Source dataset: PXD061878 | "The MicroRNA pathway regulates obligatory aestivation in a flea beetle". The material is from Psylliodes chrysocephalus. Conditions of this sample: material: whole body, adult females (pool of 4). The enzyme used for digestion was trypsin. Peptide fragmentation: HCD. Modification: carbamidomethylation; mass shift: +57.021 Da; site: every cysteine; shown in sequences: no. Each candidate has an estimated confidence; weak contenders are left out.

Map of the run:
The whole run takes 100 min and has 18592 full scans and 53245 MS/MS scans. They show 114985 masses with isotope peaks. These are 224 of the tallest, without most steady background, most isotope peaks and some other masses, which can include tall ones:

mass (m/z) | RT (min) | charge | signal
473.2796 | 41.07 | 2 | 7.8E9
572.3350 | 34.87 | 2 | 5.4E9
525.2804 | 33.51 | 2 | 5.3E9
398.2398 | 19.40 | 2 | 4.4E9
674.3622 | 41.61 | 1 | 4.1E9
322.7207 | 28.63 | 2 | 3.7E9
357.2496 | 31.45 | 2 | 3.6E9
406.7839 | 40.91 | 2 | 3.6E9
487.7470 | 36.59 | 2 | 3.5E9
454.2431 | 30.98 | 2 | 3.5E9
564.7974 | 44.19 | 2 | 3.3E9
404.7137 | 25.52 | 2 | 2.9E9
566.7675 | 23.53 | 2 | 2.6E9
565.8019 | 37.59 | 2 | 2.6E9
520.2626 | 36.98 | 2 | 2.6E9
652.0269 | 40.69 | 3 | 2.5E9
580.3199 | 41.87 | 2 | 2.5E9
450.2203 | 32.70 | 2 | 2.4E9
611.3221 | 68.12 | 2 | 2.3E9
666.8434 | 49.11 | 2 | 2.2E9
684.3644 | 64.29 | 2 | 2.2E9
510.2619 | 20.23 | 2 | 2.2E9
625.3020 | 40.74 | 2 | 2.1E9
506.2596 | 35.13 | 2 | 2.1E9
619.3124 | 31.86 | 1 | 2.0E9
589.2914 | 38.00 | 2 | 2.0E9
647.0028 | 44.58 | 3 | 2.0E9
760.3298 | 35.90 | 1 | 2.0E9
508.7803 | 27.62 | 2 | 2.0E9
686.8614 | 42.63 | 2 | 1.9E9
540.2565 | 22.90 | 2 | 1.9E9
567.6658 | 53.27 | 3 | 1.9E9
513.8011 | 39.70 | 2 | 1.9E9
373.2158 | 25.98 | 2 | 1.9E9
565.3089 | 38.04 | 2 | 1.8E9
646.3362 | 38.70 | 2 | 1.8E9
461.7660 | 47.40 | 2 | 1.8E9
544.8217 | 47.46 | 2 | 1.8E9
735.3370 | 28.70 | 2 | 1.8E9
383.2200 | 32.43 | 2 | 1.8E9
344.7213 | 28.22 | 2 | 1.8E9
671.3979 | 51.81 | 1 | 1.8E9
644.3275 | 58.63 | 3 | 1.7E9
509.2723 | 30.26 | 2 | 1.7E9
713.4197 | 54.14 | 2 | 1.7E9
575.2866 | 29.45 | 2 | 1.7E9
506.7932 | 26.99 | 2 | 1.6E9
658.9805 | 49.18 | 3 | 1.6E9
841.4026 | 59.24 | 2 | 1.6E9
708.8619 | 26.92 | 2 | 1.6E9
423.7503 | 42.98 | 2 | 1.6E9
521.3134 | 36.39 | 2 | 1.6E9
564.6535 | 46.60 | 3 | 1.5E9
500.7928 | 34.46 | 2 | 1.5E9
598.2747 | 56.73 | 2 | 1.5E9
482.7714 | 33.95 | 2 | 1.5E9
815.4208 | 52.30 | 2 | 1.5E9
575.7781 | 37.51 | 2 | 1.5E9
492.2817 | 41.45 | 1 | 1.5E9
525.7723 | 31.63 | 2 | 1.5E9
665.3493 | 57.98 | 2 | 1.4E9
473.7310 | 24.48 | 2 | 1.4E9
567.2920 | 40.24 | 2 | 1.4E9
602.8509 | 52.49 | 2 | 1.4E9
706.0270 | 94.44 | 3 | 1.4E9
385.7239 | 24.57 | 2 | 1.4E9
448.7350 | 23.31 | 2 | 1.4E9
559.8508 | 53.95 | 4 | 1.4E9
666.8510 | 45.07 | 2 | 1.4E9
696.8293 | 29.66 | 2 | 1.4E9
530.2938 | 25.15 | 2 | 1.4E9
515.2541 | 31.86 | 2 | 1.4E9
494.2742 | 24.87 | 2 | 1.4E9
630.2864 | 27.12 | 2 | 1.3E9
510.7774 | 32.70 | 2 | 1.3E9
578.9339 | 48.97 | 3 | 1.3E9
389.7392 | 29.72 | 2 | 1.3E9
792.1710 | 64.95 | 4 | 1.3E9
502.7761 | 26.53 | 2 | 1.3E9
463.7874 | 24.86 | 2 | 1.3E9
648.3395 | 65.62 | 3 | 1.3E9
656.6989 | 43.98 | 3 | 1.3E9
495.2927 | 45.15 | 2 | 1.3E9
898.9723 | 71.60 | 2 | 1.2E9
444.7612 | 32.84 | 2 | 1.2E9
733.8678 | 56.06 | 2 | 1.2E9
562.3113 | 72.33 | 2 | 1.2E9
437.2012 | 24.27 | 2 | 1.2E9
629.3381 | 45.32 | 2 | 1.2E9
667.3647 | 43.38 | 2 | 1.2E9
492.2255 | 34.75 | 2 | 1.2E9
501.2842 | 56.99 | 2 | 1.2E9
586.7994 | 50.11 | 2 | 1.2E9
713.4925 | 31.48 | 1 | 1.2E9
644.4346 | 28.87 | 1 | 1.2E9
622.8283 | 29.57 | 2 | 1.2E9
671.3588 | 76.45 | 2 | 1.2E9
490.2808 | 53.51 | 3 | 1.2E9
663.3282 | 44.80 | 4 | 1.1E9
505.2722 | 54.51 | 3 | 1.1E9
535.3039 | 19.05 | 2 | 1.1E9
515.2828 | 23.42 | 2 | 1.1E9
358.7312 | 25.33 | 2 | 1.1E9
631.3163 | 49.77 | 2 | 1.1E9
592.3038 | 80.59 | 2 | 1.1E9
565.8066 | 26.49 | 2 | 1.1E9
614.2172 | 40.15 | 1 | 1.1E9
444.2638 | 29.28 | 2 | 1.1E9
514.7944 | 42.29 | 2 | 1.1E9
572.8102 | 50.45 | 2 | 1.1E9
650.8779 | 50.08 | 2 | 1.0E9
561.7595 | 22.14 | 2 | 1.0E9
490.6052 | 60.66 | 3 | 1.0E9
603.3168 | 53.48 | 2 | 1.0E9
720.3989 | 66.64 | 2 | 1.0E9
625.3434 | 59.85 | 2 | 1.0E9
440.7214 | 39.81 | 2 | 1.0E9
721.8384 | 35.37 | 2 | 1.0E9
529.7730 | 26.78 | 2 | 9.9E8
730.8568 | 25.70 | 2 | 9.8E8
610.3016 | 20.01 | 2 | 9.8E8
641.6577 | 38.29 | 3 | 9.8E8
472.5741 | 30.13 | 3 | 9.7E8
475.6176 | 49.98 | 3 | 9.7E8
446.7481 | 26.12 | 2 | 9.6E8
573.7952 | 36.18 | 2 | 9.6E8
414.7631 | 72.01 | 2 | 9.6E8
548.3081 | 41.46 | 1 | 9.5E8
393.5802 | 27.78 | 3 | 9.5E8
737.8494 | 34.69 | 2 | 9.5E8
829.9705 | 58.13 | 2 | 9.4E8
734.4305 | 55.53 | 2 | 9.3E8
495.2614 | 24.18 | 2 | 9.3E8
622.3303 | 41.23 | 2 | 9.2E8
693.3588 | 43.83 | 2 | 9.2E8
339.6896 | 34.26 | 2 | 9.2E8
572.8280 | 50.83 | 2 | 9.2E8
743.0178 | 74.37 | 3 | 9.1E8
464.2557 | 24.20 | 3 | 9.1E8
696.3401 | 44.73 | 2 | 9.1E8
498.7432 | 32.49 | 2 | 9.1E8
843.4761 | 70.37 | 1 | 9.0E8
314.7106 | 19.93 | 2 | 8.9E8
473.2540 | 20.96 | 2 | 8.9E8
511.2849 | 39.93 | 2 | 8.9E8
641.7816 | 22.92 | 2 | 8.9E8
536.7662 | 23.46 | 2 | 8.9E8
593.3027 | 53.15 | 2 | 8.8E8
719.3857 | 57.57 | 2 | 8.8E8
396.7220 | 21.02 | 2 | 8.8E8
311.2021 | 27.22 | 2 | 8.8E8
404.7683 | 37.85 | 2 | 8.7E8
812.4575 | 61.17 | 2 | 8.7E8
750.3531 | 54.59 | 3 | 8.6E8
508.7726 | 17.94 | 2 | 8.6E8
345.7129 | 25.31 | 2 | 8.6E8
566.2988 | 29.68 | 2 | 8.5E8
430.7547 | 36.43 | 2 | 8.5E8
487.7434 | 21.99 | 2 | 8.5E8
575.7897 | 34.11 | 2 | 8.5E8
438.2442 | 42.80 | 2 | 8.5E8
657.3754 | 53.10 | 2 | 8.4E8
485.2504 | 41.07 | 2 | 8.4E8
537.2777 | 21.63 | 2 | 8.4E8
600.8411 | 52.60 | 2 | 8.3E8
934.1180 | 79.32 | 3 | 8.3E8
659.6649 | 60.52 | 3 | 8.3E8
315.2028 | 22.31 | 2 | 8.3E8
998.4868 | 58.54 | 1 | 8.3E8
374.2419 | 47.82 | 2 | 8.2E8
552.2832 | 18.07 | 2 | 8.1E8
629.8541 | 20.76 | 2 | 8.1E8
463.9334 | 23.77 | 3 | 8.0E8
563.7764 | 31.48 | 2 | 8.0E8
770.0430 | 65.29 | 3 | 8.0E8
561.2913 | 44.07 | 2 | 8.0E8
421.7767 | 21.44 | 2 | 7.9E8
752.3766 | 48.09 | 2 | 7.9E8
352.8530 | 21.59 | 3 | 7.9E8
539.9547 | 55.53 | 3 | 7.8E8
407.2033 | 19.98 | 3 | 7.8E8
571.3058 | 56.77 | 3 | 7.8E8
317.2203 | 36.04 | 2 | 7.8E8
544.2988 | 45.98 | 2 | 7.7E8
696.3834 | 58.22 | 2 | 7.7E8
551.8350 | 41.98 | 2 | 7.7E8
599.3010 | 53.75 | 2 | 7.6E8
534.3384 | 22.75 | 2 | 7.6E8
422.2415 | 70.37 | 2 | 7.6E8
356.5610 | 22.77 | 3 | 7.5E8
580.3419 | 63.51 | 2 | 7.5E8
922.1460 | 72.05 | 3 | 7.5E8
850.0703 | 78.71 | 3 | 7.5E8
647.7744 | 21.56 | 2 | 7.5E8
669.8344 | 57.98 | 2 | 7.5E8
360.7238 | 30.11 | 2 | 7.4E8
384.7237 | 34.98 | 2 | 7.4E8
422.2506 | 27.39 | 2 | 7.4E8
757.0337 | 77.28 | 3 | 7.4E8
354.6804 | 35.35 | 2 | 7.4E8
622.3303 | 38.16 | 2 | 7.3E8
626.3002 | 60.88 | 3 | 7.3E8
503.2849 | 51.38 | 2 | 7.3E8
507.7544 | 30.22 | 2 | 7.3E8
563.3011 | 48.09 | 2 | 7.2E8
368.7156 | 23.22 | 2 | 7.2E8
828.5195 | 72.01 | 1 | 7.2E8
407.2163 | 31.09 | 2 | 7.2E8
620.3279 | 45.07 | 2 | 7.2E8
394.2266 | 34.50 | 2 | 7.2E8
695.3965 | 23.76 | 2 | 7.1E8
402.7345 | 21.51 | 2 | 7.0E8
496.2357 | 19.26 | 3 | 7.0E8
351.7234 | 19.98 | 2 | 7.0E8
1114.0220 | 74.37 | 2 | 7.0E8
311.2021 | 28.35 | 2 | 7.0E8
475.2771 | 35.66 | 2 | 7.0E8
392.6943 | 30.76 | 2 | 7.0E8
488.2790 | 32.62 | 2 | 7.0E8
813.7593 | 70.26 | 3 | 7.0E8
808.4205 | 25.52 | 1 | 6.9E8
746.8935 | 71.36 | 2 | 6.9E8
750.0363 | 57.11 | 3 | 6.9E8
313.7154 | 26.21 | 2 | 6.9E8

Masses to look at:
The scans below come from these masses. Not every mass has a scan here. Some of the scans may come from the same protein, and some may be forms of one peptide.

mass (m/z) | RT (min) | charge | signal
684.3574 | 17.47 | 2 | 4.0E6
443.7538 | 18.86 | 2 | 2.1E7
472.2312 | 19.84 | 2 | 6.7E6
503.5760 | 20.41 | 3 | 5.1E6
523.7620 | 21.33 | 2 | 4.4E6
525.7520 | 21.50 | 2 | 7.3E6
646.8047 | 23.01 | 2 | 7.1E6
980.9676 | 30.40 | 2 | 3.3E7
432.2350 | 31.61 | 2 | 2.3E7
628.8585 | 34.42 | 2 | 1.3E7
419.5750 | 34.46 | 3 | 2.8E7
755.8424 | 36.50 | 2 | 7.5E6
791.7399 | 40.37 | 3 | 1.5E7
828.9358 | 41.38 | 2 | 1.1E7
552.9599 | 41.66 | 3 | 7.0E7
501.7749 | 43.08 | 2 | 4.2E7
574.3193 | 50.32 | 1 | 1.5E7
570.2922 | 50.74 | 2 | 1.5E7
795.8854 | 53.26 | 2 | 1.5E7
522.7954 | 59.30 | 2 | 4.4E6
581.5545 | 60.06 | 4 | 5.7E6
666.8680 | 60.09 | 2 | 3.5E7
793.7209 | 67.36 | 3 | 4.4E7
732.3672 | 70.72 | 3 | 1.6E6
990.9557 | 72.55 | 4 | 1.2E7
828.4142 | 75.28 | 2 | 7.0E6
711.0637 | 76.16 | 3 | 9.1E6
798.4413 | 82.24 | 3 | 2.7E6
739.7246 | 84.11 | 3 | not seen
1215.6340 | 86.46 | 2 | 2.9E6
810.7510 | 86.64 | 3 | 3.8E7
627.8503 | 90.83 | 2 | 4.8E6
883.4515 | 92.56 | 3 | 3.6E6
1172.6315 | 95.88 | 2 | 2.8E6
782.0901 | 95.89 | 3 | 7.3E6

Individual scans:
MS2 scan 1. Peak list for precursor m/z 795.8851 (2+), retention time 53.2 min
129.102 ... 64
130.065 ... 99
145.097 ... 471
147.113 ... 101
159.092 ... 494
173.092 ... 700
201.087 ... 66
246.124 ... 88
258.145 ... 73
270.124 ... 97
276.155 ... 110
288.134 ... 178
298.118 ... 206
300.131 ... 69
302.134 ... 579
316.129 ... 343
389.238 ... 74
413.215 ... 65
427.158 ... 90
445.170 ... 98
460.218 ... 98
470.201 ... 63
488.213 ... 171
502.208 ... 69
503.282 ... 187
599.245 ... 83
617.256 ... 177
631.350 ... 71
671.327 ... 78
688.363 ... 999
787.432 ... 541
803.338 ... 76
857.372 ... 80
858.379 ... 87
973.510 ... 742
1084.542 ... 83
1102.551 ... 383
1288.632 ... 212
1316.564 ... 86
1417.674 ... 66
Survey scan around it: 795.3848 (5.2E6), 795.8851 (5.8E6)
ID: TAEWEWVGQNLEK isolated at M+1 0.99
Protein: SCP domain-containing protein (PSYICH_LOCUS13419, A0A9P0D3R2)
Matched peaks: 688.363 y6; 973.510 y8; 173.092 b2; 302.134 b3; 787.432 y7; 159.092 imm. W; 145.097 a2; 1102.551 y9; 316.129 int. EW; 1288.632 y10; 298.118 int. EW-18; 503.282 y4; 288.134 int. EW-28; 617.256 b5; 488.213 b4; 276.155 y2; 147.113 y1; 460.218 a4; 445.170 int. EWE; 427.158 int. EWE-18; 1084.542 y9-18; 599.245 b5-18; 803.338 b6; 389.238 y3; 258.145 y2-18; 300.131 int. GQN; 502.208 int. WEW; 201.087 int. AE; 1417.674 y11; 413.215 int. GQNL; 129.102 y1-18; 470.201 b4-18

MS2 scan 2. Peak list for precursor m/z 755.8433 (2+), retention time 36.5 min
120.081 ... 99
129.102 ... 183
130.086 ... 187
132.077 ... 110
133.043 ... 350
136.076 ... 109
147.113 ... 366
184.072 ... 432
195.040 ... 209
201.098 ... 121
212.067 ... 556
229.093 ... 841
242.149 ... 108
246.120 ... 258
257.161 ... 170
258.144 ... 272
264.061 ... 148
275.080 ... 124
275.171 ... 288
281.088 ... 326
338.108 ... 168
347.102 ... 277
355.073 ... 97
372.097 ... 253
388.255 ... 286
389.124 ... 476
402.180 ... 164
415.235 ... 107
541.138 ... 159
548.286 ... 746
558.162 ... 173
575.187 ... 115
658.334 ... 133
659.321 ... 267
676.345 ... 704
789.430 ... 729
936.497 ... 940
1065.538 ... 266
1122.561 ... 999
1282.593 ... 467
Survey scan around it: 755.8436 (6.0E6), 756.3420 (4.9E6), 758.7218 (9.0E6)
ID: NNCGEFLQCLQK 0.99
Protein: Piwi (PSYICH_LOCUS14431, A0A9P0D8T4)
Matched peaks: 1122.561 y9; 936.497 y7; 229.093 b2; 548.286 y4; 789.430 y6; 676.345 y5; 212.067 b2-17; 389.124 b3; 1282.593 y10; 147.113 y1; 133.043 imm. C(cam); 275.171 y2; 388.255 y3; 347.102 int. CGE; 258.144 y2-17; 659.321 y5-17; 1065.538 y8; 372.097 b3-17; 130.086 y1-17; 129.102 y1-18; 558.162 b5-17; 257.161 y2-18; 402.180 int. LQC; 275.080 int. NC; 201.098 a2; 575.187 b5; 242.149 int. LQ; 120.081 imm. F

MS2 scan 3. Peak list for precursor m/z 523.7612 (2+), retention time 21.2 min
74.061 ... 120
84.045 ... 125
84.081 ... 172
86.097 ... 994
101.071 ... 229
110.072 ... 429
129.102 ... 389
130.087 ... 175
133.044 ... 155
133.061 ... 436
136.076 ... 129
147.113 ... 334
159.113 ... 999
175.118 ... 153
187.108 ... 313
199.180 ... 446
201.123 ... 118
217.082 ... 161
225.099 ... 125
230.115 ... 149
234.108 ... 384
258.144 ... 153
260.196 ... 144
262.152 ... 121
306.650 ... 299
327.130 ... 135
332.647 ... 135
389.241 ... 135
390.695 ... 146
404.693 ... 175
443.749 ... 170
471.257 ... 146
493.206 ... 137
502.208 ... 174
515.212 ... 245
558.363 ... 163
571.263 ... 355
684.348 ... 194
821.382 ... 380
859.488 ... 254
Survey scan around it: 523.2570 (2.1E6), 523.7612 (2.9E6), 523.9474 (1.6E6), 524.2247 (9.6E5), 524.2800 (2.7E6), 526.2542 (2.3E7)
ID: CPEAVTELK 0.99
Protein: Piwi (PSYICH_LOCUS14431, A0A9P0D8T4)
Matched peaks: 86.097 imm. L/I; 129.102 y1-18; 147.113 y1; 130.087 y1-17; 84.081 imm. K-17; 443.749 y8^2+; 133.044 a1; 260.196 y2; 389.241 y3; 84.045 imm. E-18; 74.061 imm. T

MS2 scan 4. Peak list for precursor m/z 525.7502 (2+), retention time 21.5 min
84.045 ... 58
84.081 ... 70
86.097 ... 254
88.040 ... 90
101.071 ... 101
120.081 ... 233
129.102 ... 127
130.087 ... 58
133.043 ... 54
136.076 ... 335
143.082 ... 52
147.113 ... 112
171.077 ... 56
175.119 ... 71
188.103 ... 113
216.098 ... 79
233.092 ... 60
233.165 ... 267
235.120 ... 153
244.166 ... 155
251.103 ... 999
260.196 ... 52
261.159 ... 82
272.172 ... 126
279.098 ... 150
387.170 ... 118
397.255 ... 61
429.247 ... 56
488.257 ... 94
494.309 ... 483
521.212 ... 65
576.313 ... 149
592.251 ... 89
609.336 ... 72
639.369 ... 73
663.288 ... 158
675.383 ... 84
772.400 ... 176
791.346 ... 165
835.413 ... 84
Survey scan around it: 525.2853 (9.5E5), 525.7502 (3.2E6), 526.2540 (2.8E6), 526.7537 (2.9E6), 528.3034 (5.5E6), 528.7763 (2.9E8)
ID: DYYDPHLK 0.99
Protein: Piwi (PSYICH_LOCUS14431, A0A9P0D8T4)
Matched peaks: 251.103 a2; 494.309 y4; 136.076 imm. Y; 86.097 imm. L/I; 772.400 y6; 235.120 int. PH; 279.098 b2; 129.102 y1-18; 147.113 y1; 88.040 a1; 609.336 y5; 84.081 imm. K-17; 397.255 y3; 130.087 y1-17; 260.196 y2

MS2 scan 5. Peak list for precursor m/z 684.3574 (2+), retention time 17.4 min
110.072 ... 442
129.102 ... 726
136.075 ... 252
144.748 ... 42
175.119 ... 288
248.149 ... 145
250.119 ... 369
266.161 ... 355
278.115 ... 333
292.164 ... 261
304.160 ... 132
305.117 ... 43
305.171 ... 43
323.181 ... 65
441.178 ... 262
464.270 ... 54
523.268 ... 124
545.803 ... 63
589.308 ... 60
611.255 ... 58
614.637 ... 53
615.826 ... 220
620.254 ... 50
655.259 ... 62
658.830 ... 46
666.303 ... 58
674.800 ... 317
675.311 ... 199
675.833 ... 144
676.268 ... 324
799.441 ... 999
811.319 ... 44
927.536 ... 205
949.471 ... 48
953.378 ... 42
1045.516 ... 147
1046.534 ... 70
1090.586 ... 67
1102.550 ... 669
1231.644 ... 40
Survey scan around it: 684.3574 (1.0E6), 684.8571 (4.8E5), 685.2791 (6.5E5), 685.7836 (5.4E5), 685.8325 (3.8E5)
ID: not identified

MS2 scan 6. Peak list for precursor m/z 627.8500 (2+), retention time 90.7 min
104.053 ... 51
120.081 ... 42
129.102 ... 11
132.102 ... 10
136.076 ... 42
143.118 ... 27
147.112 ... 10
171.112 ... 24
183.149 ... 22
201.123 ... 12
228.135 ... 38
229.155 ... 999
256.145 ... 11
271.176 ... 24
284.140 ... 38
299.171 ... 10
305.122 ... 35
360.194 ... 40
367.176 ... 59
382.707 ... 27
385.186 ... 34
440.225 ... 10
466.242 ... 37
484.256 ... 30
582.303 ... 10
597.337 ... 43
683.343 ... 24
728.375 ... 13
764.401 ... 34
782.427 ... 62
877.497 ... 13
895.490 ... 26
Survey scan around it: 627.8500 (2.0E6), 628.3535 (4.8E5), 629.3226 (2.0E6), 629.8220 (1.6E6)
ID: IGGAPWTVLMPL 0.99
Protein: Piwi (PSYICH_LOCUS14431, A0A9P0D8T4)
Matched peaks: 229.155 y2; 782.427 b8; 367.176 int. PWT-18; 104.053 imm. M; 597.337 int. PWTVL; 360.194 y3; 228.135 b3; 284.140 int. PW; 385.186 int. PWT; 764.401 b8-18; 484.256 int. PWTV; 143.118 a2; 895.490 b9; 271.176 a4; 171.112 b2; 683.343 b7; 877.497 b9-18; 728.375 int. PWTVLM; 201.123 int. TV; 256.145 int. PW-28; 132.102 y1; 299.171 b4; 582.303 b6

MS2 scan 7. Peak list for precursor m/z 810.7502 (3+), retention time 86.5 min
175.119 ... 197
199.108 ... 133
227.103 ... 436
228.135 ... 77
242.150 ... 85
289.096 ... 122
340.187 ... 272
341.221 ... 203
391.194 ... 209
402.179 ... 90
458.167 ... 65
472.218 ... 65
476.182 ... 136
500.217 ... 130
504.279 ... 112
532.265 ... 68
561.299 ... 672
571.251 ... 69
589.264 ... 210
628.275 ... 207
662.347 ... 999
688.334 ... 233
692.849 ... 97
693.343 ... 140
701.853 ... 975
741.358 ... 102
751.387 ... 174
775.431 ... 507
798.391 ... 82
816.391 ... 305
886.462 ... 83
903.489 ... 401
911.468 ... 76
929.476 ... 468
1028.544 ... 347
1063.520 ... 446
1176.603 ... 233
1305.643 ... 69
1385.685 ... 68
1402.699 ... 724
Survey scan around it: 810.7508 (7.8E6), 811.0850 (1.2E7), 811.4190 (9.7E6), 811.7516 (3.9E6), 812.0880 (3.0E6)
ID: AGMSEIVQLVPELCQLTGLTDR 0.99
Protein: Piwi (PSYICH_LOCUS14431, A0A9P0D8T4)
Matched peaks: 662.347 y6; 701.853 y12^2+; 1402.699 y12; 561.299 y5; 775.431 y7; 929.476 b9; 1063.520 y9; 227.103 int. PE; 903.489 y8; 1028.544 b10; 816.391 b8; 340.187 int. PEL; 688.334 b7; 1176.603 y10; 589.264 b6; 391.194 y3; 628.275 int. PELCQ; 341.221 int. IVQ; 175.119 y1; 751.387 y13^2+; 693.343 y12-17^2+; 476.182 b5; 199.108 int. PE-28; 500.217 int. PELC; 289.096 int. CQ; 504.279 y4; 741.358 int. PELCQL; 692.849 y12-18^2+; 402.179 int. LCQ; 242.150 int. QL; 886.462 y8-17; 228.135 int. VQ; 911.468 b9-18; 571.251 b6-18; 1305.643 y11; 1385.685 y12-17; 532.265 y9^2+; 458.167 b5-18

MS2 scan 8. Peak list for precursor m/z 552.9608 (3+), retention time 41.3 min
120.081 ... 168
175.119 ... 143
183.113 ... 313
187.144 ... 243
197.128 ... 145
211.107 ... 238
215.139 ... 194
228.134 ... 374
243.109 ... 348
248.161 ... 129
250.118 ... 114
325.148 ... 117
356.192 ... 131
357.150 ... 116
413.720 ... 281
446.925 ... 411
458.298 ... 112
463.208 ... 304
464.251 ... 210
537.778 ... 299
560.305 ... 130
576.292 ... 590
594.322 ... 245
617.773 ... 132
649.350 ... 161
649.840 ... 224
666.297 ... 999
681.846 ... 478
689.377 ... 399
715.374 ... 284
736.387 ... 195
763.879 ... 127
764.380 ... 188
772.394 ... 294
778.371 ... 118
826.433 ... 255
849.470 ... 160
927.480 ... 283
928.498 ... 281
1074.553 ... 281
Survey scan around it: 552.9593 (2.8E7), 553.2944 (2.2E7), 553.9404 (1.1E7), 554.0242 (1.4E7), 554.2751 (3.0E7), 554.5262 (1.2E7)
ID: LNNQLFTHIICQR 0.99
Protein: SCP domain-containing protein (PSYICH_LOCUS13419, A0A9P0D3R2)
Matched peaks: 576.292 y4; 689.377 y5; 228.134 b2; 243.109 int. NQ; 463.208 y3; 537.778 y8^2+; 772.394 y12^2+; 715.374 y11^2+; 927.480 y7; 413.720 y6^2+; 1074.553 y8; 826.433 y6; 594.322 y9^2+; 211.107 b2-17; 649.840 y10-17^2+; 464.251 y7^2+; 764.380 y12-17^2+ 13C; 120.081 imm. F; 649.350 y10-18^2+; 175.119 y1; 356.192 int. NQL; 763.879 y12-17^2+; 325.148 b3-17; 357.150 int. NNQ

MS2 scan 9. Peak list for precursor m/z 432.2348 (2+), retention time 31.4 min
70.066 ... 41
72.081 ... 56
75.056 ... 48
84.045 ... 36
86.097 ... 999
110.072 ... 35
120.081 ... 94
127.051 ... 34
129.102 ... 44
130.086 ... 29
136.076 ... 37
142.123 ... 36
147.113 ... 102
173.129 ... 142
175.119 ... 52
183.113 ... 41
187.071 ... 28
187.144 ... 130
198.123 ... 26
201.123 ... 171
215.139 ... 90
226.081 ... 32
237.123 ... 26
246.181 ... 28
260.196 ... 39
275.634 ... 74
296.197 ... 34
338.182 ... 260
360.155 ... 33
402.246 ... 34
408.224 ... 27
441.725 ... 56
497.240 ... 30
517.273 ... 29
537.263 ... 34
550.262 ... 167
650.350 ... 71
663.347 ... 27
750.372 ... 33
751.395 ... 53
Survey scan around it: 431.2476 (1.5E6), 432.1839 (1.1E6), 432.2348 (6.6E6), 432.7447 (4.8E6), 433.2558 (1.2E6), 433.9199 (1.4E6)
ID: ISIPDYR 0.95
Protein: Piwi (PSYICH_LOCUS14431, A0A9P0D8T4)
Matched peaks: 86.097 imm. L/I; 338.182 y2; 201.123 b2; 550.262 y4; 173.129 a2; 275.634 y4^2+; 175.119 y1; 70.066 imm. P; 183.113 b2-18; 136.076 imm. Y; 296.197 b3-18; 750.372 y6; 663.347 y5

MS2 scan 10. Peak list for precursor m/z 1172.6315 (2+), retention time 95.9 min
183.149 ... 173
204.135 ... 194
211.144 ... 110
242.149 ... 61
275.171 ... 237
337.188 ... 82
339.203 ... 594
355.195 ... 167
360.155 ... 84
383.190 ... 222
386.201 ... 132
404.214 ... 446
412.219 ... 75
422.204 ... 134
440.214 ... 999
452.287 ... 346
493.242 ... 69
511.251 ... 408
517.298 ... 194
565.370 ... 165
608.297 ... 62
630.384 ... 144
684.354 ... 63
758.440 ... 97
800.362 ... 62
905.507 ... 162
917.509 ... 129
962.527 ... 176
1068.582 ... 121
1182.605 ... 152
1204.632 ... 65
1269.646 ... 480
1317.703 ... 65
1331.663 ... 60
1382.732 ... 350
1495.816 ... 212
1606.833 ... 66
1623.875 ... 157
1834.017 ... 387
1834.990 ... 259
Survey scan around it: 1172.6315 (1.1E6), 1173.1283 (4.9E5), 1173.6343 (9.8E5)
ID: [-17.0265]-QGTIGAPIQLLSNYFQLIEAGK 0.99
Protein: Piwi (PSYICH_LOCUS14431, A0A9P0D8T4)
Matched peaks: 440.214 b5; 339.203 int. PIQ; 1269.646 y11; 404.214 y4; 511.251 b6; 1834.017 y16; 1382.732 y12; 452.287 int. PIQL; 275.171 y3; 383.190 b4; 1495.816 y13; 204.135 y2; 517.298 y5; 962.527 b10; 183.149 int. PI-28; 355.195 a4; 565.370 int. PIQLL; 905.507 y8; 1623.875 y14; 1182.605 y10; 630.384 y6; 422.204 b5-18; 386.201 y4-18; 917.509 y16^2+; 1068.582 y9; 211.144 int. PI; 758.440 y7; 412.219 a5; 493.242 b6-18; 242.149 int. IQ

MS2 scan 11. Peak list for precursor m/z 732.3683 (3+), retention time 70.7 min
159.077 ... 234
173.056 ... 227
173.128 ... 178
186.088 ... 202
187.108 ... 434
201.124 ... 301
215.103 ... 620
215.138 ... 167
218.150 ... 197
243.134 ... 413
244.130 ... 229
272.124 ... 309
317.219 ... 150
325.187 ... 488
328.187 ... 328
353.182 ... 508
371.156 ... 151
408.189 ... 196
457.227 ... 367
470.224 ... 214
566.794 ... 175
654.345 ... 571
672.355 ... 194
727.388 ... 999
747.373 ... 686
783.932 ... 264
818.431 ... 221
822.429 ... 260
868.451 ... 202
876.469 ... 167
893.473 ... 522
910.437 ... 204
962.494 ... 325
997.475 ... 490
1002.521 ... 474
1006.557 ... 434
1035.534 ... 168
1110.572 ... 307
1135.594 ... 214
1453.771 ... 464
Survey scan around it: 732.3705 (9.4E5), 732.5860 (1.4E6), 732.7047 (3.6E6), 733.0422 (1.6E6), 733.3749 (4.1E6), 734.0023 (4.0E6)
ID: DGVGDGQLPFVIEHEVENIK 0.90
Protein: Piwi (PSYICH_LOCUS14431, A0A9P0D8T4)
Matched peaks: 727.388 y12^2+; 1453.771 y12; 962.494 y17^2+; 272.124 b3; 1110.572 y9; 783.932 y13^2+; 244.130 a3; 173.056 b2; 868.451 y7; 876.469 y15^2+

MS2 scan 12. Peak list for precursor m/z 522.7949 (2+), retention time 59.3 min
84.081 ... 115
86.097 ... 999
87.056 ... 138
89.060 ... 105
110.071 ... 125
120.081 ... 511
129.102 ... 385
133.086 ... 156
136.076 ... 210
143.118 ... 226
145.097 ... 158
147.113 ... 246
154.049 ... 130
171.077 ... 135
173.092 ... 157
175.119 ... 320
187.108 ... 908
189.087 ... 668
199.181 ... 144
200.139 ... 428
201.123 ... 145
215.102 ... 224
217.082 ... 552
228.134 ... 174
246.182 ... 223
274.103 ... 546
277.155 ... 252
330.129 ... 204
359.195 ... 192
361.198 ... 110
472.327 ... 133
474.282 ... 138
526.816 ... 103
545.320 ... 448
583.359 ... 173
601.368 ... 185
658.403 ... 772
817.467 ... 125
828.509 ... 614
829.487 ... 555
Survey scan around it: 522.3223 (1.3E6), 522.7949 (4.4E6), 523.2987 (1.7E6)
ID: SEGILALWR 0.99
Protein: Mitochondrial coenzyme A transporter SLC25A42 (PSYICH_LOCUS8827, A0A9P0CZF1)
Matched peaks: 86.097 imm. L/I; 658.403 y5; 189.087 a2; 828.509 y7; 217.082 b2; 274.103 b3; 545.320 y4; 175.119 y1; 474.282 y3; 361.198 y2

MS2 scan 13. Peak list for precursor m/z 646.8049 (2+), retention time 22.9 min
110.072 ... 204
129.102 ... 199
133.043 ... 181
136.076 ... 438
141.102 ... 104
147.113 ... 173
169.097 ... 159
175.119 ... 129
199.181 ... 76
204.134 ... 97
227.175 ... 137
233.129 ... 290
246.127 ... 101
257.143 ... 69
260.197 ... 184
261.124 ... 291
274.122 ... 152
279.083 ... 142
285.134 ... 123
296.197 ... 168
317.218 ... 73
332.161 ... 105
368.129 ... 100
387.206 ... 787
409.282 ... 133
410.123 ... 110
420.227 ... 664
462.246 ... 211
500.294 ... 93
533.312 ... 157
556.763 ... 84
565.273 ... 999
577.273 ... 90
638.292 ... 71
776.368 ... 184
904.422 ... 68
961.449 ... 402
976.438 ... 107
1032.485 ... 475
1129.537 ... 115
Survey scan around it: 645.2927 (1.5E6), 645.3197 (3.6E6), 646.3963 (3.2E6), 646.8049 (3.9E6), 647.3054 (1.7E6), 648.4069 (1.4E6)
ID: YPAGQQADWTR 0.99
Protein: Piwi (PSYICH_LOCUS14431, A0A9P0D8T4)
Matched peaks: 565.273 y10^2+; 1032.485 y9; 136.076 imm. Y; 961.449 y8; 261.124 b2; 233.129 a2; 462.246 y3; 776.368 y6; 169.097 int. PA; 175.119 y1; 1129.537 y10; 332.161 b3; 141.102 int. PA-28; 577.273 y4; 556.763 y10-17^2+; 638.292 parent-17^2+; 904.422 y7

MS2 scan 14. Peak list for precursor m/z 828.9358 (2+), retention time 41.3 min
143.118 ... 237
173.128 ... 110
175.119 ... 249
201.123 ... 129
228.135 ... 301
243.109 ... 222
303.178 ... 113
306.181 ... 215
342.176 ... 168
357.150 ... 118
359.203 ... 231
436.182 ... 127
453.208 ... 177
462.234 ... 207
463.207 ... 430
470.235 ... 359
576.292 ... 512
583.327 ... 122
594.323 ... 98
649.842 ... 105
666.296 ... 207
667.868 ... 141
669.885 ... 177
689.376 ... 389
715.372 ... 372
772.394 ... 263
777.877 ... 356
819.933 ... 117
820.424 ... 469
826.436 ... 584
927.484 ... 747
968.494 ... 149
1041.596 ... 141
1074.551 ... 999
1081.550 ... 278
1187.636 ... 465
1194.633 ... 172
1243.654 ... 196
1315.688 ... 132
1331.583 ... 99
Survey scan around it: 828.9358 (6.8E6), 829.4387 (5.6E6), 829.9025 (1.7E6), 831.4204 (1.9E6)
The same neutral mass as scan 8, in a different charge state and at about the same time. The peaks in common include that scan's y4, y5, y6, y7, y8, y9^2+, y11^2+ and y12^2+.
ID: LNNQLFTHIICQR 0.99
Protein: SCP domain-containing protein (PSYICH_LOCUS13419, A0A9P0D3R2)
Matched peaks: 1074.551 y8; 927.484 y7; 826.436 y6; 576.292 y4; 820.424 parent-17^2+; 1187.636 y9; 463.207 y3; 689.376 y5; 715.372 y11^2+; 470.235 b4; 228.135 b2; 772.394 y12^2+; 175.119 y1; 243.109 int. NQ; 453.208 b4-17; 342.176 b3; 968.494 b8; 1315.688 y10; 357.150 int. NNQ; 819.933 parent-18^2+; 303.178 y2; 649.842 y10-17^2+; 594.323 y9^2+

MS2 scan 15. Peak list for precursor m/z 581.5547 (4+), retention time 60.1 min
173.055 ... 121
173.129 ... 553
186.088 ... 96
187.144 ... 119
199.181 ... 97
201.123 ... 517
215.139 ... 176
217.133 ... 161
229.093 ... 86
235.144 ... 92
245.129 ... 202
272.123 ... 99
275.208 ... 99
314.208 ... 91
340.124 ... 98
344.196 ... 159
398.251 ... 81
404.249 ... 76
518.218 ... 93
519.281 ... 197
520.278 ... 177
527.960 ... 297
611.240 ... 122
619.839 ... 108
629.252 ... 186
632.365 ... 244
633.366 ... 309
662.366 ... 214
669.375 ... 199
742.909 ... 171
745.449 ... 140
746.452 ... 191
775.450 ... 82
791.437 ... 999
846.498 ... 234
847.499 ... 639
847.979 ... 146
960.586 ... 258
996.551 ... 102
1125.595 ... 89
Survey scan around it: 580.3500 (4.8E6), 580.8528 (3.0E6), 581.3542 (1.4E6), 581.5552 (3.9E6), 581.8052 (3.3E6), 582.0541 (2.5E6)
Against scan 11, the neutral mass is about 128.11 Da heavier. The peaks in common include that scan's b2 and b3. Moved by the same mass, divided by the ion's charge: that scan's y7 to 996.551 (y8 here), y12^2+ to 791.437 (y13^2+ here), y13^2+ to 847.979 (y14^2+ here).
ID: DGVGDGQLPFVIEHEVENIKK 0.99
Protein: Piwi (PSYICH_LOCUS14431, A0A9P0D8T4)
Matched peaks: 791.437 y13^2+; 527.960 y13^3+; 669.375 y11^2+; 629.252 b7; 742.909 y12^2+; 344.196 int. PFV; 847.979 y14^2+; 611.240 b7-18; 173.055 b2; 619.839 y10^2+; 996.551 y8; 272.123 b3; 275.208 y2; 1125.595 y9

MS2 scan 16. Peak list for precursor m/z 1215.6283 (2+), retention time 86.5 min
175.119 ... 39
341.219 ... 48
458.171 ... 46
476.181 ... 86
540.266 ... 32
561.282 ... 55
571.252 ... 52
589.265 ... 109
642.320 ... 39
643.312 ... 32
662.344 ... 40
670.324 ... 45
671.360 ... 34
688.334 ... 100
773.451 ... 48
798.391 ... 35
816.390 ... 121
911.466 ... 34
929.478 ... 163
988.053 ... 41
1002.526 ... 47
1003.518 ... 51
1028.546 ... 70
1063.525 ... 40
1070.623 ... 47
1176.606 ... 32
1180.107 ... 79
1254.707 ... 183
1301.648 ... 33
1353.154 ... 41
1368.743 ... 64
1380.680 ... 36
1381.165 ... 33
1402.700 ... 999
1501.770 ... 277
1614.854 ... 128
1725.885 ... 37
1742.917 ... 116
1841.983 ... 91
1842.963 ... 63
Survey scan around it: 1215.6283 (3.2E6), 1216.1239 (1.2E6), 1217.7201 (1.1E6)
The same neutral mass as scan 7, at another charge and at about the same time. The peaks in common include that scan's b8, b9, b10, y1, y6, y9, y10 and y12.
ID: AGMSEIVQLVPELCQLTGLTDR 0.99
Protein: Piwi (PSYICH_LOCUS14431, A0A9P0D8T4)
Matched peaks: 1402.700 y12; 1501.770 y13; 929.478 b9; 1614.854 y14; 816.390 b8; 1742.917 y15; 589.265 b6; 688.334 b7; 1841.983 y16; 476.181 b5; 1180.107 y21^2+; 1028.546 b10; 571.252 b6-18; 341.219 int. IVQ; 458.171 b5-18; 670.324 b7-18; 662.344 y6; 1063.525 y9; 175.119 y1; 1725.885 y15-17; 911.466 b9-18; 1176.606 y10

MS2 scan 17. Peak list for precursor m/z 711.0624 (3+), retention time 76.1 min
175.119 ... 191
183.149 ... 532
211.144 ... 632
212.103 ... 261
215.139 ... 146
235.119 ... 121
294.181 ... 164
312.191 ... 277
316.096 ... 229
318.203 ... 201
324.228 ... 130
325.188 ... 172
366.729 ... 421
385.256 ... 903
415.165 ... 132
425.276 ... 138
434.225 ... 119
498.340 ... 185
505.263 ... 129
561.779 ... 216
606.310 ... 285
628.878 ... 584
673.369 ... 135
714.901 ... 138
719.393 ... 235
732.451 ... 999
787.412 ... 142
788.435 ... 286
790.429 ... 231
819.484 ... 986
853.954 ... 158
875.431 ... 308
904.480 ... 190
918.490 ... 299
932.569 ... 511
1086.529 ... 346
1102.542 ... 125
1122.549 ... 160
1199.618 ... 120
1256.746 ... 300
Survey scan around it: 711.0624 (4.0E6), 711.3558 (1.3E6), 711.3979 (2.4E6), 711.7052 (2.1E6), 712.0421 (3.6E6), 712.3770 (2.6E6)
ID: LPLTMFGDPNLLSPHIPLR 0.99
Protein: TIP41-like protein (PSYICH_LOCUS6292, A0A9P0GBY4)
Matched peaks: 732.451 y6; 819.484 y7; 385.256 y3; 211.144 b2; 628.878 y11^2+; 183.149 a2; 932.569 y8; 366.729 y6^2+; 1086.529 b10; 875.431 b8; 1256.746 y11; 788.435 y14^2+; 312.191 int. PLT; 212.103 int. PN; 318.203 y5^2+; 175.119 y1; 904.480 y16^2+; 498.340 y4; 325.188 int. PNL; 294.181 int. PLT-18; 853.954 y15^2+; 215.139 int. LT; 714.901 y13^2+; 425.276 b4; 673.369 y18^3+; 324.228 b3; 235.119 int. PH; 1199.618 b11

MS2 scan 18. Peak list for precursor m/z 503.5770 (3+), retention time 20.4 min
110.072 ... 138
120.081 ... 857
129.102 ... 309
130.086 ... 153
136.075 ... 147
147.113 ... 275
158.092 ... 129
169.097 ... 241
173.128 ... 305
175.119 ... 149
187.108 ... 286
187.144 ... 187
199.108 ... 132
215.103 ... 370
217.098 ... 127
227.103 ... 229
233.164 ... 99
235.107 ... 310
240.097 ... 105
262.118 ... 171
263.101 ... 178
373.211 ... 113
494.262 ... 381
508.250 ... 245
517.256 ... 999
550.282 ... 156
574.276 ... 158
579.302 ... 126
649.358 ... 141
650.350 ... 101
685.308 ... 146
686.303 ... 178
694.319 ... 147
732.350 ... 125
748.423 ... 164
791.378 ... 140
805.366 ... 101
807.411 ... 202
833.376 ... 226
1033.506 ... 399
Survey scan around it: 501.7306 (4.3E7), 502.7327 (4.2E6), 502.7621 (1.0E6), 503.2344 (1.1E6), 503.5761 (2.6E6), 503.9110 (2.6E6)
ID: VDFNPEIDHTGHK 0.99
Protein: Piwi (PSYICH_LOCUS14431, A0A9P0D8T4)
Matched peaks: 517.256 y9^2+; 120.081 imm. F; 1033.506 y9; 215.103 b2; 235.107 int. DF-28; 129.102 y1-18; 187.108 a2; 147.113 y1; 508.250 y9-18^2+; 227.103 int. PE; 807.411 y7; 263.101 int. DF; 262.118 int. FN; 574.276 y10^2+; 130.086 y1-17; 694.319 y6; 110.072 imm. H; 199.108 int. PE-28; 579.302 y5

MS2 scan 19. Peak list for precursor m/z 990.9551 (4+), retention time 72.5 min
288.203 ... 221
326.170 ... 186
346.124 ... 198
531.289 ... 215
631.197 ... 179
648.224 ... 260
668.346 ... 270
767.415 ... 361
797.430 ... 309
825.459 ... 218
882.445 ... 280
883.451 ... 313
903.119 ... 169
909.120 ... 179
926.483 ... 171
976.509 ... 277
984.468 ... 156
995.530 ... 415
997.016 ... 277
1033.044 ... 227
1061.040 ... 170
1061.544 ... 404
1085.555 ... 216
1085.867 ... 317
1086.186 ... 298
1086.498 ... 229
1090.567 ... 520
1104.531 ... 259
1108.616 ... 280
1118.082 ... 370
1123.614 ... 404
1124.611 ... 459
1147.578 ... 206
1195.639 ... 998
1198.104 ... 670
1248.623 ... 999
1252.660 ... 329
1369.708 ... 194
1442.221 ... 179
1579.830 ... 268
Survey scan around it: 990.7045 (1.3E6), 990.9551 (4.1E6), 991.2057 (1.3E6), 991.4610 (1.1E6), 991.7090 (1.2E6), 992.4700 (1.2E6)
ID: NMNCGAGPDCGSSFNPIDLTEEDKQLILDVHNELR isolated at M+2 0.85
Protein: SCP domain-containing protein (PSYICH_LOCUS13419, A0A9P0D3R2)
Matched peaks: 1195.639 y20^2+; 1090.567 y18^2+; 995.530 y8; 767.415 y6; 1252.660 y21^2+; 883.451 y7 13C; 797.430 y20^3+; 882.445 y7; 1108.616 y9; 976.509 y16^2+; 668.346 y5; 648.224 b6; 1104.531 y29^3+; 1033.044 y17^2+; 288.203 y2; 531.289 y4; 1369.708 y23^2+; 326.170 y5-17^2+; 631.197 b6-17

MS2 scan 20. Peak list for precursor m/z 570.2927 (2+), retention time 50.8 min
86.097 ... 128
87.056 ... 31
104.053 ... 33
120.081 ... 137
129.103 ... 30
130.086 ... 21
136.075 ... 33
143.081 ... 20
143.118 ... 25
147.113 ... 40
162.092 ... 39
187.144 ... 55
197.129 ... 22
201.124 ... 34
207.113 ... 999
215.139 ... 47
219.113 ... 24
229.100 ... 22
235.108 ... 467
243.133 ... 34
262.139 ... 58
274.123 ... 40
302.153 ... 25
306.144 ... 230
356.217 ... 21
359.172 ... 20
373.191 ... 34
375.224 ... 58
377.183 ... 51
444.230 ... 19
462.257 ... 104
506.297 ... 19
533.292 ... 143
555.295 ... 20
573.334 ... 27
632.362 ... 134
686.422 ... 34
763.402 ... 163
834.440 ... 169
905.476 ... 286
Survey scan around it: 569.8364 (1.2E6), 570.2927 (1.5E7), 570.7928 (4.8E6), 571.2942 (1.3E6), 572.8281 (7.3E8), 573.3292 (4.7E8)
ID: SFAAMVASLDK 0.99
Protein: Piwi (PSYICH_LOCUS14431, A0A9P0D8T4)
Matched peaks: 207.113 a2; 235.108 b2; 905.476 y9; 306.144 b3; 834.440 y8; 763.402 y7; 533.292 y5; 120.081 imm. F; 632.362 y6; 86.097 imm. L/I; 462.257 y4; 375.224 y3; 262.139 y2; 377.183 b4; 274.123 int. AAM; 147.113 y1; 373.191 int. AAMV; 201.124 int. SL; 104.053 imm. M; 129.103 y1-18; 302.153 int. AMV; 219.113 int. FA; 130.086 y1-17; 143.081 int. AA; 359.172 b4-18

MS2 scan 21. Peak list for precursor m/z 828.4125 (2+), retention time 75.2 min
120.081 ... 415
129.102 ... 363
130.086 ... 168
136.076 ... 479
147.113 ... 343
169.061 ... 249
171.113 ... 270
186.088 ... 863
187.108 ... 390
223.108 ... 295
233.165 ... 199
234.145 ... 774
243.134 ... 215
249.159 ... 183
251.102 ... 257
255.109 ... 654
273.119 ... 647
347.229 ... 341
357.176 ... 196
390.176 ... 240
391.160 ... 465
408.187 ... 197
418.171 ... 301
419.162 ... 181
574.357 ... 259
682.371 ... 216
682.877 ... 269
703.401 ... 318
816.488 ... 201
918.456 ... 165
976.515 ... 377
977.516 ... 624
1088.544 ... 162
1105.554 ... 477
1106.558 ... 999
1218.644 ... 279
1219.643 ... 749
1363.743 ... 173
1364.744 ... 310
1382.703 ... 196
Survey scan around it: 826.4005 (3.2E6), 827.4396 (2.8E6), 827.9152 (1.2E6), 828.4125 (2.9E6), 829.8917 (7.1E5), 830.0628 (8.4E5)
ID: ANSYLECIENLISK isolated at M+2 0.99
Protein: Piwi (PSYICH_LOCUS14431, A0A9P0D8T4)
Matched peaks: 1106.558 y9 13C; 186.088 b2; 234.145 y2; 1219.643 y10 13C; 255.109 b3-18; 273.119 b3; 977.516 y8 13C; 136.076 imm. Y; 1105.554 y9; 976.515 y8; 129.102 y1-18; 147.113 y1; 347.229 y3; 703.401 y6; 418.171 b4-18; 223.108 int. SY-28; 1218.644 y10; 574.357 y5; 251.102 int. SY; 169.061 b2-17; 243.134 int. LE; 816.488 y7; 357.176 int. IEN; 130.086 y1-17

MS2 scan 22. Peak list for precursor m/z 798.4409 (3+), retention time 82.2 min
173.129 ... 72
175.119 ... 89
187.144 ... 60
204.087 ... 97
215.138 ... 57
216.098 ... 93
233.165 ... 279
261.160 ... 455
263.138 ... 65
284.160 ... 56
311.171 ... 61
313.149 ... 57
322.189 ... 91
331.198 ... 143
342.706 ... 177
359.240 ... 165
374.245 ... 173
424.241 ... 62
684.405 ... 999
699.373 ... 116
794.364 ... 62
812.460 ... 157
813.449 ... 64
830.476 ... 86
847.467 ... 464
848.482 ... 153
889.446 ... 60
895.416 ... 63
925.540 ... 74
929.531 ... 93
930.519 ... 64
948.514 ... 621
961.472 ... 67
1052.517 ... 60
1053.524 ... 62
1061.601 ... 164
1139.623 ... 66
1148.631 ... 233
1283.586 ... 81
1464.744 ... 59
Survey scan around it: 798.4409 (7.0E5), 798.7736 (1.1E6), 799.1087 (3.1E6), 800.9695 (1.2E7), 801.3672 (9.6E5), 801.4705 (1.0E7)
ID: LFLAGSLAGVTSQSLTYPLDLAR 0.99
Protein: Mitochondrial coenzyme A transporter SLC25A42 (PSYICH_LOCUS8827, A0A9P0CZF1)
Matched peaks: 684.405 y6; 948.514 y8; 847.467 y7; 261.160 b2; 233.165 a2; 1148.631 y10; 342.706 y6^2+; 374.245 b3; 359.240 y3; 1061.601 y9; 812.460 b9-18; 216.098 int. SQ; 175.119 y1; 830.476 b9; 424.241 y7^2+; 187.144 int. LT-28; 215.138 int. LT

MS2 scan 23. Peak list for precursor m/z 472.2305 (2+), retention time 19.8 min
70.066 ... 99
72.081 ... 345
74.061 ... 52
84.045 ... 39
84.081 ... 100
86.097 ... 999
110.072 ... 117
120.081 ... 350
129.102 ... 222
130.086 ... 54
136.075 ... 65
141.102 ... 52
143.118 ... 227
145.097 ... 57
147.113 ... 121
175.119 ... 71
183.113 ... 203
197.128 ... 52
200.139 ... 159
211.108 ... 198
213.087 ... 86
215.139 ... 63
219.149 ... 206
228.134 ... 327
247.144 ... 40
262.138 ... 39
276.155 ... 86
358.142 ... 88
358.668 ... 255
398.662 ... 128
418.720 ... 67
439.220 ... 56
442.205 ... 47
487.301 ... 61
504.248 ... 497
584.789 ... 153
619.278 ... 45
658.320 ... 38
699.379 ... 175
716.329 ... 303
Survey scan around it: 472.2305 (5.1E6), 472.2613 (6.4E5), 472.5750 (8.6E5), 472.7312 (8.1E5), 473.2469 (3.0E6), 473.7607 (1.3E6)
ID: INPDPMEK 0.99
Protein: Piwi (PSYICH_LOCUS14431, A0A9P0D8T4)
Matched peaks: 86.097 imm. L/I; 504.248 y4; 228.134 b2; 716.329 y6; 358.668 y6^2+; 129.102 y1-18; 211.108 b2-17; 200.139 a2; 147.113 y1; 84.081 imm. K-17; 70.066 imm. P; 358.142 int. PME; 276.155 y2; 213.087 int. PD; 130.086 y1-17; 619.278 y5; 84.045 imm. E-18

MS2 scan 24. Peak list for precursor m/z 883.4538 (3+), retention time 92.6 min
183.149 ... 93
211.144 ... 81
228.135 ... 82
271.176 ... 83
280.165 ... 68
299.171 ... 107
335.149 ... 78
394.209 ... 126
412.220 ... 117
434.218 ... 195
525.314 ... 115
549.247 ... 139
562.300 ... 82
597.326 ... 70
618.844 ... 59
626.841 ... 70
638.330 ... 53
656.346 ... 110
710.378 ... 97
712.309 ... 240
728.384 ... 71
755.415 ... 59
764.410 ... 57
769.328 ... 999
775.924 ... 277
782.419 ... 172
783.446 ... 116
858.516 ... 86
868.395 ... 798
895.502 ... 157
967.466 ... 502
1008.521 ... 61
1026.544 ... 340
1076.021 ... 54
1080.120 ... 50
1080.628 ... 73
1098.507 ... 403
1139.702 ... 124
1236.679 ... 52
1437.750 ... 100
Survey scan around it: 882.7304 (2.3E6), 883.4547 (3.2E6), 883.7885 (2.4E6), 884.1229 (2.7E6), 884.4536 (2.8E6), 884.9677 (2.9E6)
Against scan 6, this peptide measures about 1393.65 Da heavier. The peaks in common include that scan's b3, b4, b8 and b9.
ID: IGGAPWTVLMPLSNLMVVGYDVCR 0.99
Protein: Piwi (PSYICH_LOCUS14431, A0A9P0D8T4)
Matched peaks: 769.328 y6; 868.395 y7; 967.466 y8; 1098.507 y9; 1026.544 b10; 712.309 y5; 434.218 y3; 782.419 b8; 895.502 b9; 549.247 y4; 412.220 int. PLSN; 656.346 int. PLSNLM; 299.171 b4; 1437.750 b14; 183.149 int. PL-28; 271.176 a4; 228.135 b3; 211.144 int. PL; 335.149 y2; 728.384 int. PWTVLM; 764.410 b8-18; 1236.679 b12

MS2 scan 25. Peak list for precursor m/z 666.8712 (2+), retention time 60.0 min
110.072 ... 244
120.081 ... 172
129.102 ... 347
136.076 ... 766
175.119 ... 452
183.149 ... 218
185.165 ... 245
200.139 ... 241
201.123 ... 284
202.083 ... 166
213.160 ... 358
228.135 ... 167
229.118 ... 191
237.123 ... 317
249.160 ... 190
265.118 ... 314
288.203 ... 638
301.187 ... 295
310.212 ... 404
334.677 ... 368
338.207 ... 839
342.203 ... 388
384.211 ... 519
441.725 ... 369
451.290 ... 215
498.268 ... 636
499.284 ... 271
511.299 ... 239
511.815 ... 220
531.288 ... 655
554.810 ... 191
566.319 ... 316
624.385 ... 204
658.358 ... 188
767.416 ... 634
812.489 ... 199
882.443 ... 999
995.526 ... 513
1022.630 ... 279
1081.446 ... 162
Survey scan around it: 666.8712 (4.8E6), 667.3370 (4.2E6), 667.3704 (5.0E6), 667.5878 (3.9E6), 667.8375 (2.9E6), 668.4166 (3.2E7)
ID: [-17.0265]-QLILDVHNELR 0.90
Protein: SCP domain-containing protein (PSYICH_LOCUS13419, A0A9P0D3R2)
Matched peaks: 882.443 y7; 338.207 b3; 531.288 y4; 288.203 y2; 498.268 y8^2+; 767.416 y6; 384.211 y6^2+; 995.526 y8; 175.119 y1; 310.212 a3; 342.203 int. ILD; 441.725 y7^2+; 334.677 y5^2+; 566.319 b5; 201.123 int. LD-28; 110.072 imm. H; 451.290 b4; 229.118 int. LD; 554.810 y9^2+; 658.358 parent-17^2+

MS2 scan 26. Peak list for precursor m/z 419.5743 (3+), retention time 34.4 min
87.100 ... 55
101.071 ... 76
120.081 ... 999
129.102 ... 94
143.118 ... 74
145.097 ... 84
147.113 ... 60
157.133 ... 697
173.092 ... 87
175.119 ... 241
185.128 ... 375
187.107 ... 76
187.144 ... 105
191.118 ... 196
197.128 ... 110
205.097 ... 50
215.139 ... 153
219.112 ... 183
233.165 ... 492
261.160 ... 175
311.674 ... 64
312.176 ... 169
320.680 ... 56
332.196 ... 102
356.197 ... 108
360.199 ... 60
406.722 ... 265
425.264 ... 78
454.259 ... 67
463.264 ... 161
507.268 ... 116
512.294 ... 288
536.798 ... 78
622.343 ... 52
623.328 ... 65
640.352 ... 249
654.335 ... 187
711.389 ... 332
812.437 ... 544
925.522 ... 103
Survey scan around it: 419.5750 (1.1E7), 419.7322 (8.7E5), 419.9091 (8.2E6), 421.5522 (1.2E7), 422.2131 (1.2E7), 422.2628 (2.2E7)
ID: LAFLTAQSLHR 0.99
Protein: Piwi (PSYICH_LOCUS14431, A0A9P0D8T4)
Matched peaks: 120.081 imm. F; 157.133 a2; 812.437 y7; 233.165 int. FL-28; 185.128 b2; 711.389 y6; 512.294 y4; 406.722 y7^2+; 640.352 y5; 175.119 y1; 191.118 int. AF-28; 219.112 int. AF; 261.160 int. FL; 312.176 y2; 463.264 y8^2+; 215.139 int. LT; 197.128 int. LT-18; 356.197 y6^2+; 187.144 int. LT-28; 925.522 y8; 332.196 b3; 173.092 int. TA; 145.097 int. TA-28; 425.264 y3; 536.798 y9^2+; 101.071 imm. Q; 454.259 y8-18^2+; 623.328 y5-17; 311.674 y5-18^2+; 320.680 y5^2+; 622.343 y5-18

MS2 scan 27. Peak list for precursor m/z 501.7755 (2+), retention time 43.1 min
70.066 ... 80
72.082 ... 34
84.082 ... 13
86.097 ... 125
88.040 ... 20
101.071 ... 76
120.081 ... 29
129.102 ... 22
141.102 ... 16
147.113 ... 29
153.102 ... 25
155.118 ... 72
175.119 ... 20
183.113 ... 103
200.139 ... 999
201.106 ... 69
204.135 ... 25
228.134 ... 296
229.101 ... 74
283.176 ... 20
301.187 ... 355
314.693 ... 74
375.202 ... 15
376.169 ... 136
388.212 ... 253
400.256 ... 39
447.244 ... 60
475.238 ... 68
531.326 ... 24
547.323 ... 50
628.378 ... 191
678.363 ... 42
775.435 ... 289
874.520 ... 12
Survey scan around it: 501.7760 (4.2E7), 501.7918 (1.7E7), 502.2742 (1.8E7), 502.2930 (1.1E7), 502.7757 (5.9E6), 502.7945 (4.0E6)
ID: NLPMFVPGK 0.99
Protein: Piwi (PSYICH_LOCUS14431, A0A9P0D8T4)
Matched peaks: 200.139 a2; 301.187 y3; 228.134 b2; 388.212 y7^2+; 376.169 int. PMF; 86.097 imm. L/I; 70.066 imm. P; 229.101 int. PM; 201.106 int. PM-28; 475.238 int. PMFV; 547.323 y5; 678.363 y6; 400.256 y4; 72.082 imm. V; 147.113 y1; 120.081 imm. F; 204.135 y2; 129.102 y1-18; 283.176 y3-18; 84.082 imm. K-17

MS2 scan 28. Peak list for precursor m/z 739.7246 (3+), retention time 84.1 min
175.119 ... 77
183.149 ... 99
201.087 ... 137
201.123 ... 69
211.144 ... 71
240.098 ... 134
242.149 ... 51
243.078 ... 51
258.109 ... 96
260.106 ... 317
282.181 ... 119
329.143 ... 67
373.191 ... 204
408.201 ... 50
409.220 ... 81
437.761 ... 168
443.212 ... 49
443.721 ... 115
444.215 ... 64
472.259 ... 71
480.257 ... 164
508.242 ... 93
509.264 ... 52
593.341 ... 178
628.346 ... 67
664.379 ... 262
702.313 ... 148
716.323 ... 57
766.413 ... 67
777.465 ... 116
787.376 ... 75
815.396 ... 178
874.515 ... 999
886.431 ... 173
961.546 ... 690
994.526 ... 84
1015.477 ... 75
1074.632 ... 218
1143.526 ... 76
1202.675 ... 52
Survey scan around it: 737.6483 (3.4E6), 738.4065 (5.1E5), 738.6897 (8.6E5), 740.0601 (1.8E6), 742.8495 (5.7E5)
ID: not identified

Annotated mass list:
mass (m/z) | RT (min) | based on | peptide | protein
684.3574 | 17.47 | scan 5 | unassigned | -
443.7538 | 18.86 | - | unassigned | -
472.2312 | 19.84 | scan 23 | INPDPMEK | Piwi (A0A9P0D8T4)
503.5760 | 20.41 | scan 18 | VDFNPEIDHTGHK | Piwi (A0A9P0D8T4)
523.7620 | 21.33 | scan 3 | CPEAVTELK | Piwi (A0A9P0D8T4)
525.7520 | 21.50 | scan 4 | DYYDPHLK | Piwi (A0A9P0D8T4)
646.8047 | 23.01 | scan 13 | YPAGQQADWTR | Piwi (A0A9P0D8T4)
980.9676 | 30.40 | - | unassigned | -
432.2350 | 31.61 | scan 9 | ISIPDYR | Piwi (A0A9P0D8T4)
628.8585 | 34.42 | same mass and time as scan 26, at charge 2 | LAFLTAQSLHR | Piwi (A0A9P0D8T4)
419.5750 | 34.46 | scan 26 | LAFLTAQSLHR | Piwi (A0A9P0D8T4)
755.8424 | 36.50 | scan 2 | NNCGEFLQCLQK | Piwi (A0A9P0D8T4)
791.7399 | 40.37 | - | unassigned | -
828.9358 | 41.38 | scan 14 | LNNQLFTHIICQR | SCP domain-containing protein (A0A9P0D3R2)
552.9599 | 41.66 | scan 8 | LNNQLFTHIICQR | SCP domain-containing protein (A0A9P0D3R2)
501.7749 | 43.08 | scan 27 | NLPMFVPGK | Piwi (A0A9P0D8T4)
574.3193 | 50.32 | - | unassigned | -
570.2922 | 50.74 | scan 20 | SFAAMVASLDK | Piwi (A0A9P0D8T4)
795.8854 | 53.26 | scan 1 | TAEWEWVGQNLEK isolated at M+1 | SCP domain-containing protein (A0A9P0D3R2)
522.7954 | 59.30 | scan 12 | SEGILALWR | Mitochondrial coenzyme A transporter SLC25A42 (A0A9P0CZF1)
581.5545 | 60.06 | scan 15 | DGVGDGQLPFVIEHEVENIKK | Piwi (A0A9P0D8T4)
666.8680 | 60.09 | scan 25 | [-17.0265]-QLILDVHNELR | SCP domain-containing protein (A0A9P0D3R2)
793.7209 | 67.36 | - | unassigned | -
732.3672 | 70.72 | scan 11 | DGVGDGQLPFVIEHEVENIK | Piwi (A0A9P0D8T4)
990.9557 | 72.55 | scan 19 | NMNCGAGPDCGSSFNPIDLTEEDKQLILDVHNELR isolated at M+2 | SCP domain-containing protein (A0A9P0D3R2)
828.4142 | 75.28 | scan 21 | ANSYLECIENLISK isolated at M+2 | Piwi (A0A9P0D8T4)
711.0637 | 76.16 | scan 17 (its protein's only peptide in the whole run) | LPLTMFGDPNLLSPHIPLR | TIP41-like protein (A0A9P0GBY4) (rests on one peptide)
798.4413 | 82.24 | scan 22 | LFLAGSLAGVTSQSLTYPLDLAR | Mitochondrial coenzyme A transporter SLC25A42 (A0A9P0CZF1)
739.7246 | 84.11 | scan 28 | unassigned | -
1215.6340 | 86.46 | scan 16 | AGMSEIVQLVPELCQLTGLTDR | Piwi (A0A9P0D8T4)
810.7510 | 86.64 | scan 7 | AGMSEIVQLVPELCQLTGLTDR | Piwi (A0A9P0D8T4)
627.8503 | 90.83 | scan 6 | IGGAPWTVLMPL | Piwi (A0A9P0D8T4)
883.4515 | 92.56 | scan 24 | IGGAPWTVLMPLSNLMVVGYDVCR | Piwi (A0A9P0D8T4)
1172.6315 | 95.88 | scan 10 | [-17.0265]-QGTIGAPIQLLSNYFQLIEAGK | Piwi (A0A9P0D8T4)
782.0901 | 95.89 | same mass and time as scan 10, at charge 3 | [-17.0265]-QGTIGAPIQLLSNYFQLIEAGK | Piwi (A0A9P0D8T4)

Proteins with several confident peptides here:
- Scans 1, 8, 14, 19 and 25: 4 peptides of SCP domain-containing protein (PSYICH_LOCUS13419, A0A9P0D3R2). These scans cover residues 32-44, 46-80 and 129-141 of its 257 residues.
- Scans 2, 3, 4, 6, 7, 9, 10, 11, 13, 15, 16, 18, 20, 21, 23, 24, 26 and 27: 17 peptides of Piwi (PSYICH_LOCUS14431, A0A9P0D8T4). These scans cover residues 148-169, 177-189, 217-224, 274-288, 412-433, 469-477, 508-518, 522-530, 544-555, 577-590, 651-674, 682-692, 741-761 and 874-884 of its 897 residues.
- Scans 12 and 22: 2 peptides of Mitochondrial coenzyme A transporter SLC25A42 (PSYICH_LOCUS8827, A0A9P0CZF1). These scans cover residues 74-82 and 122-144 of its 315 residues.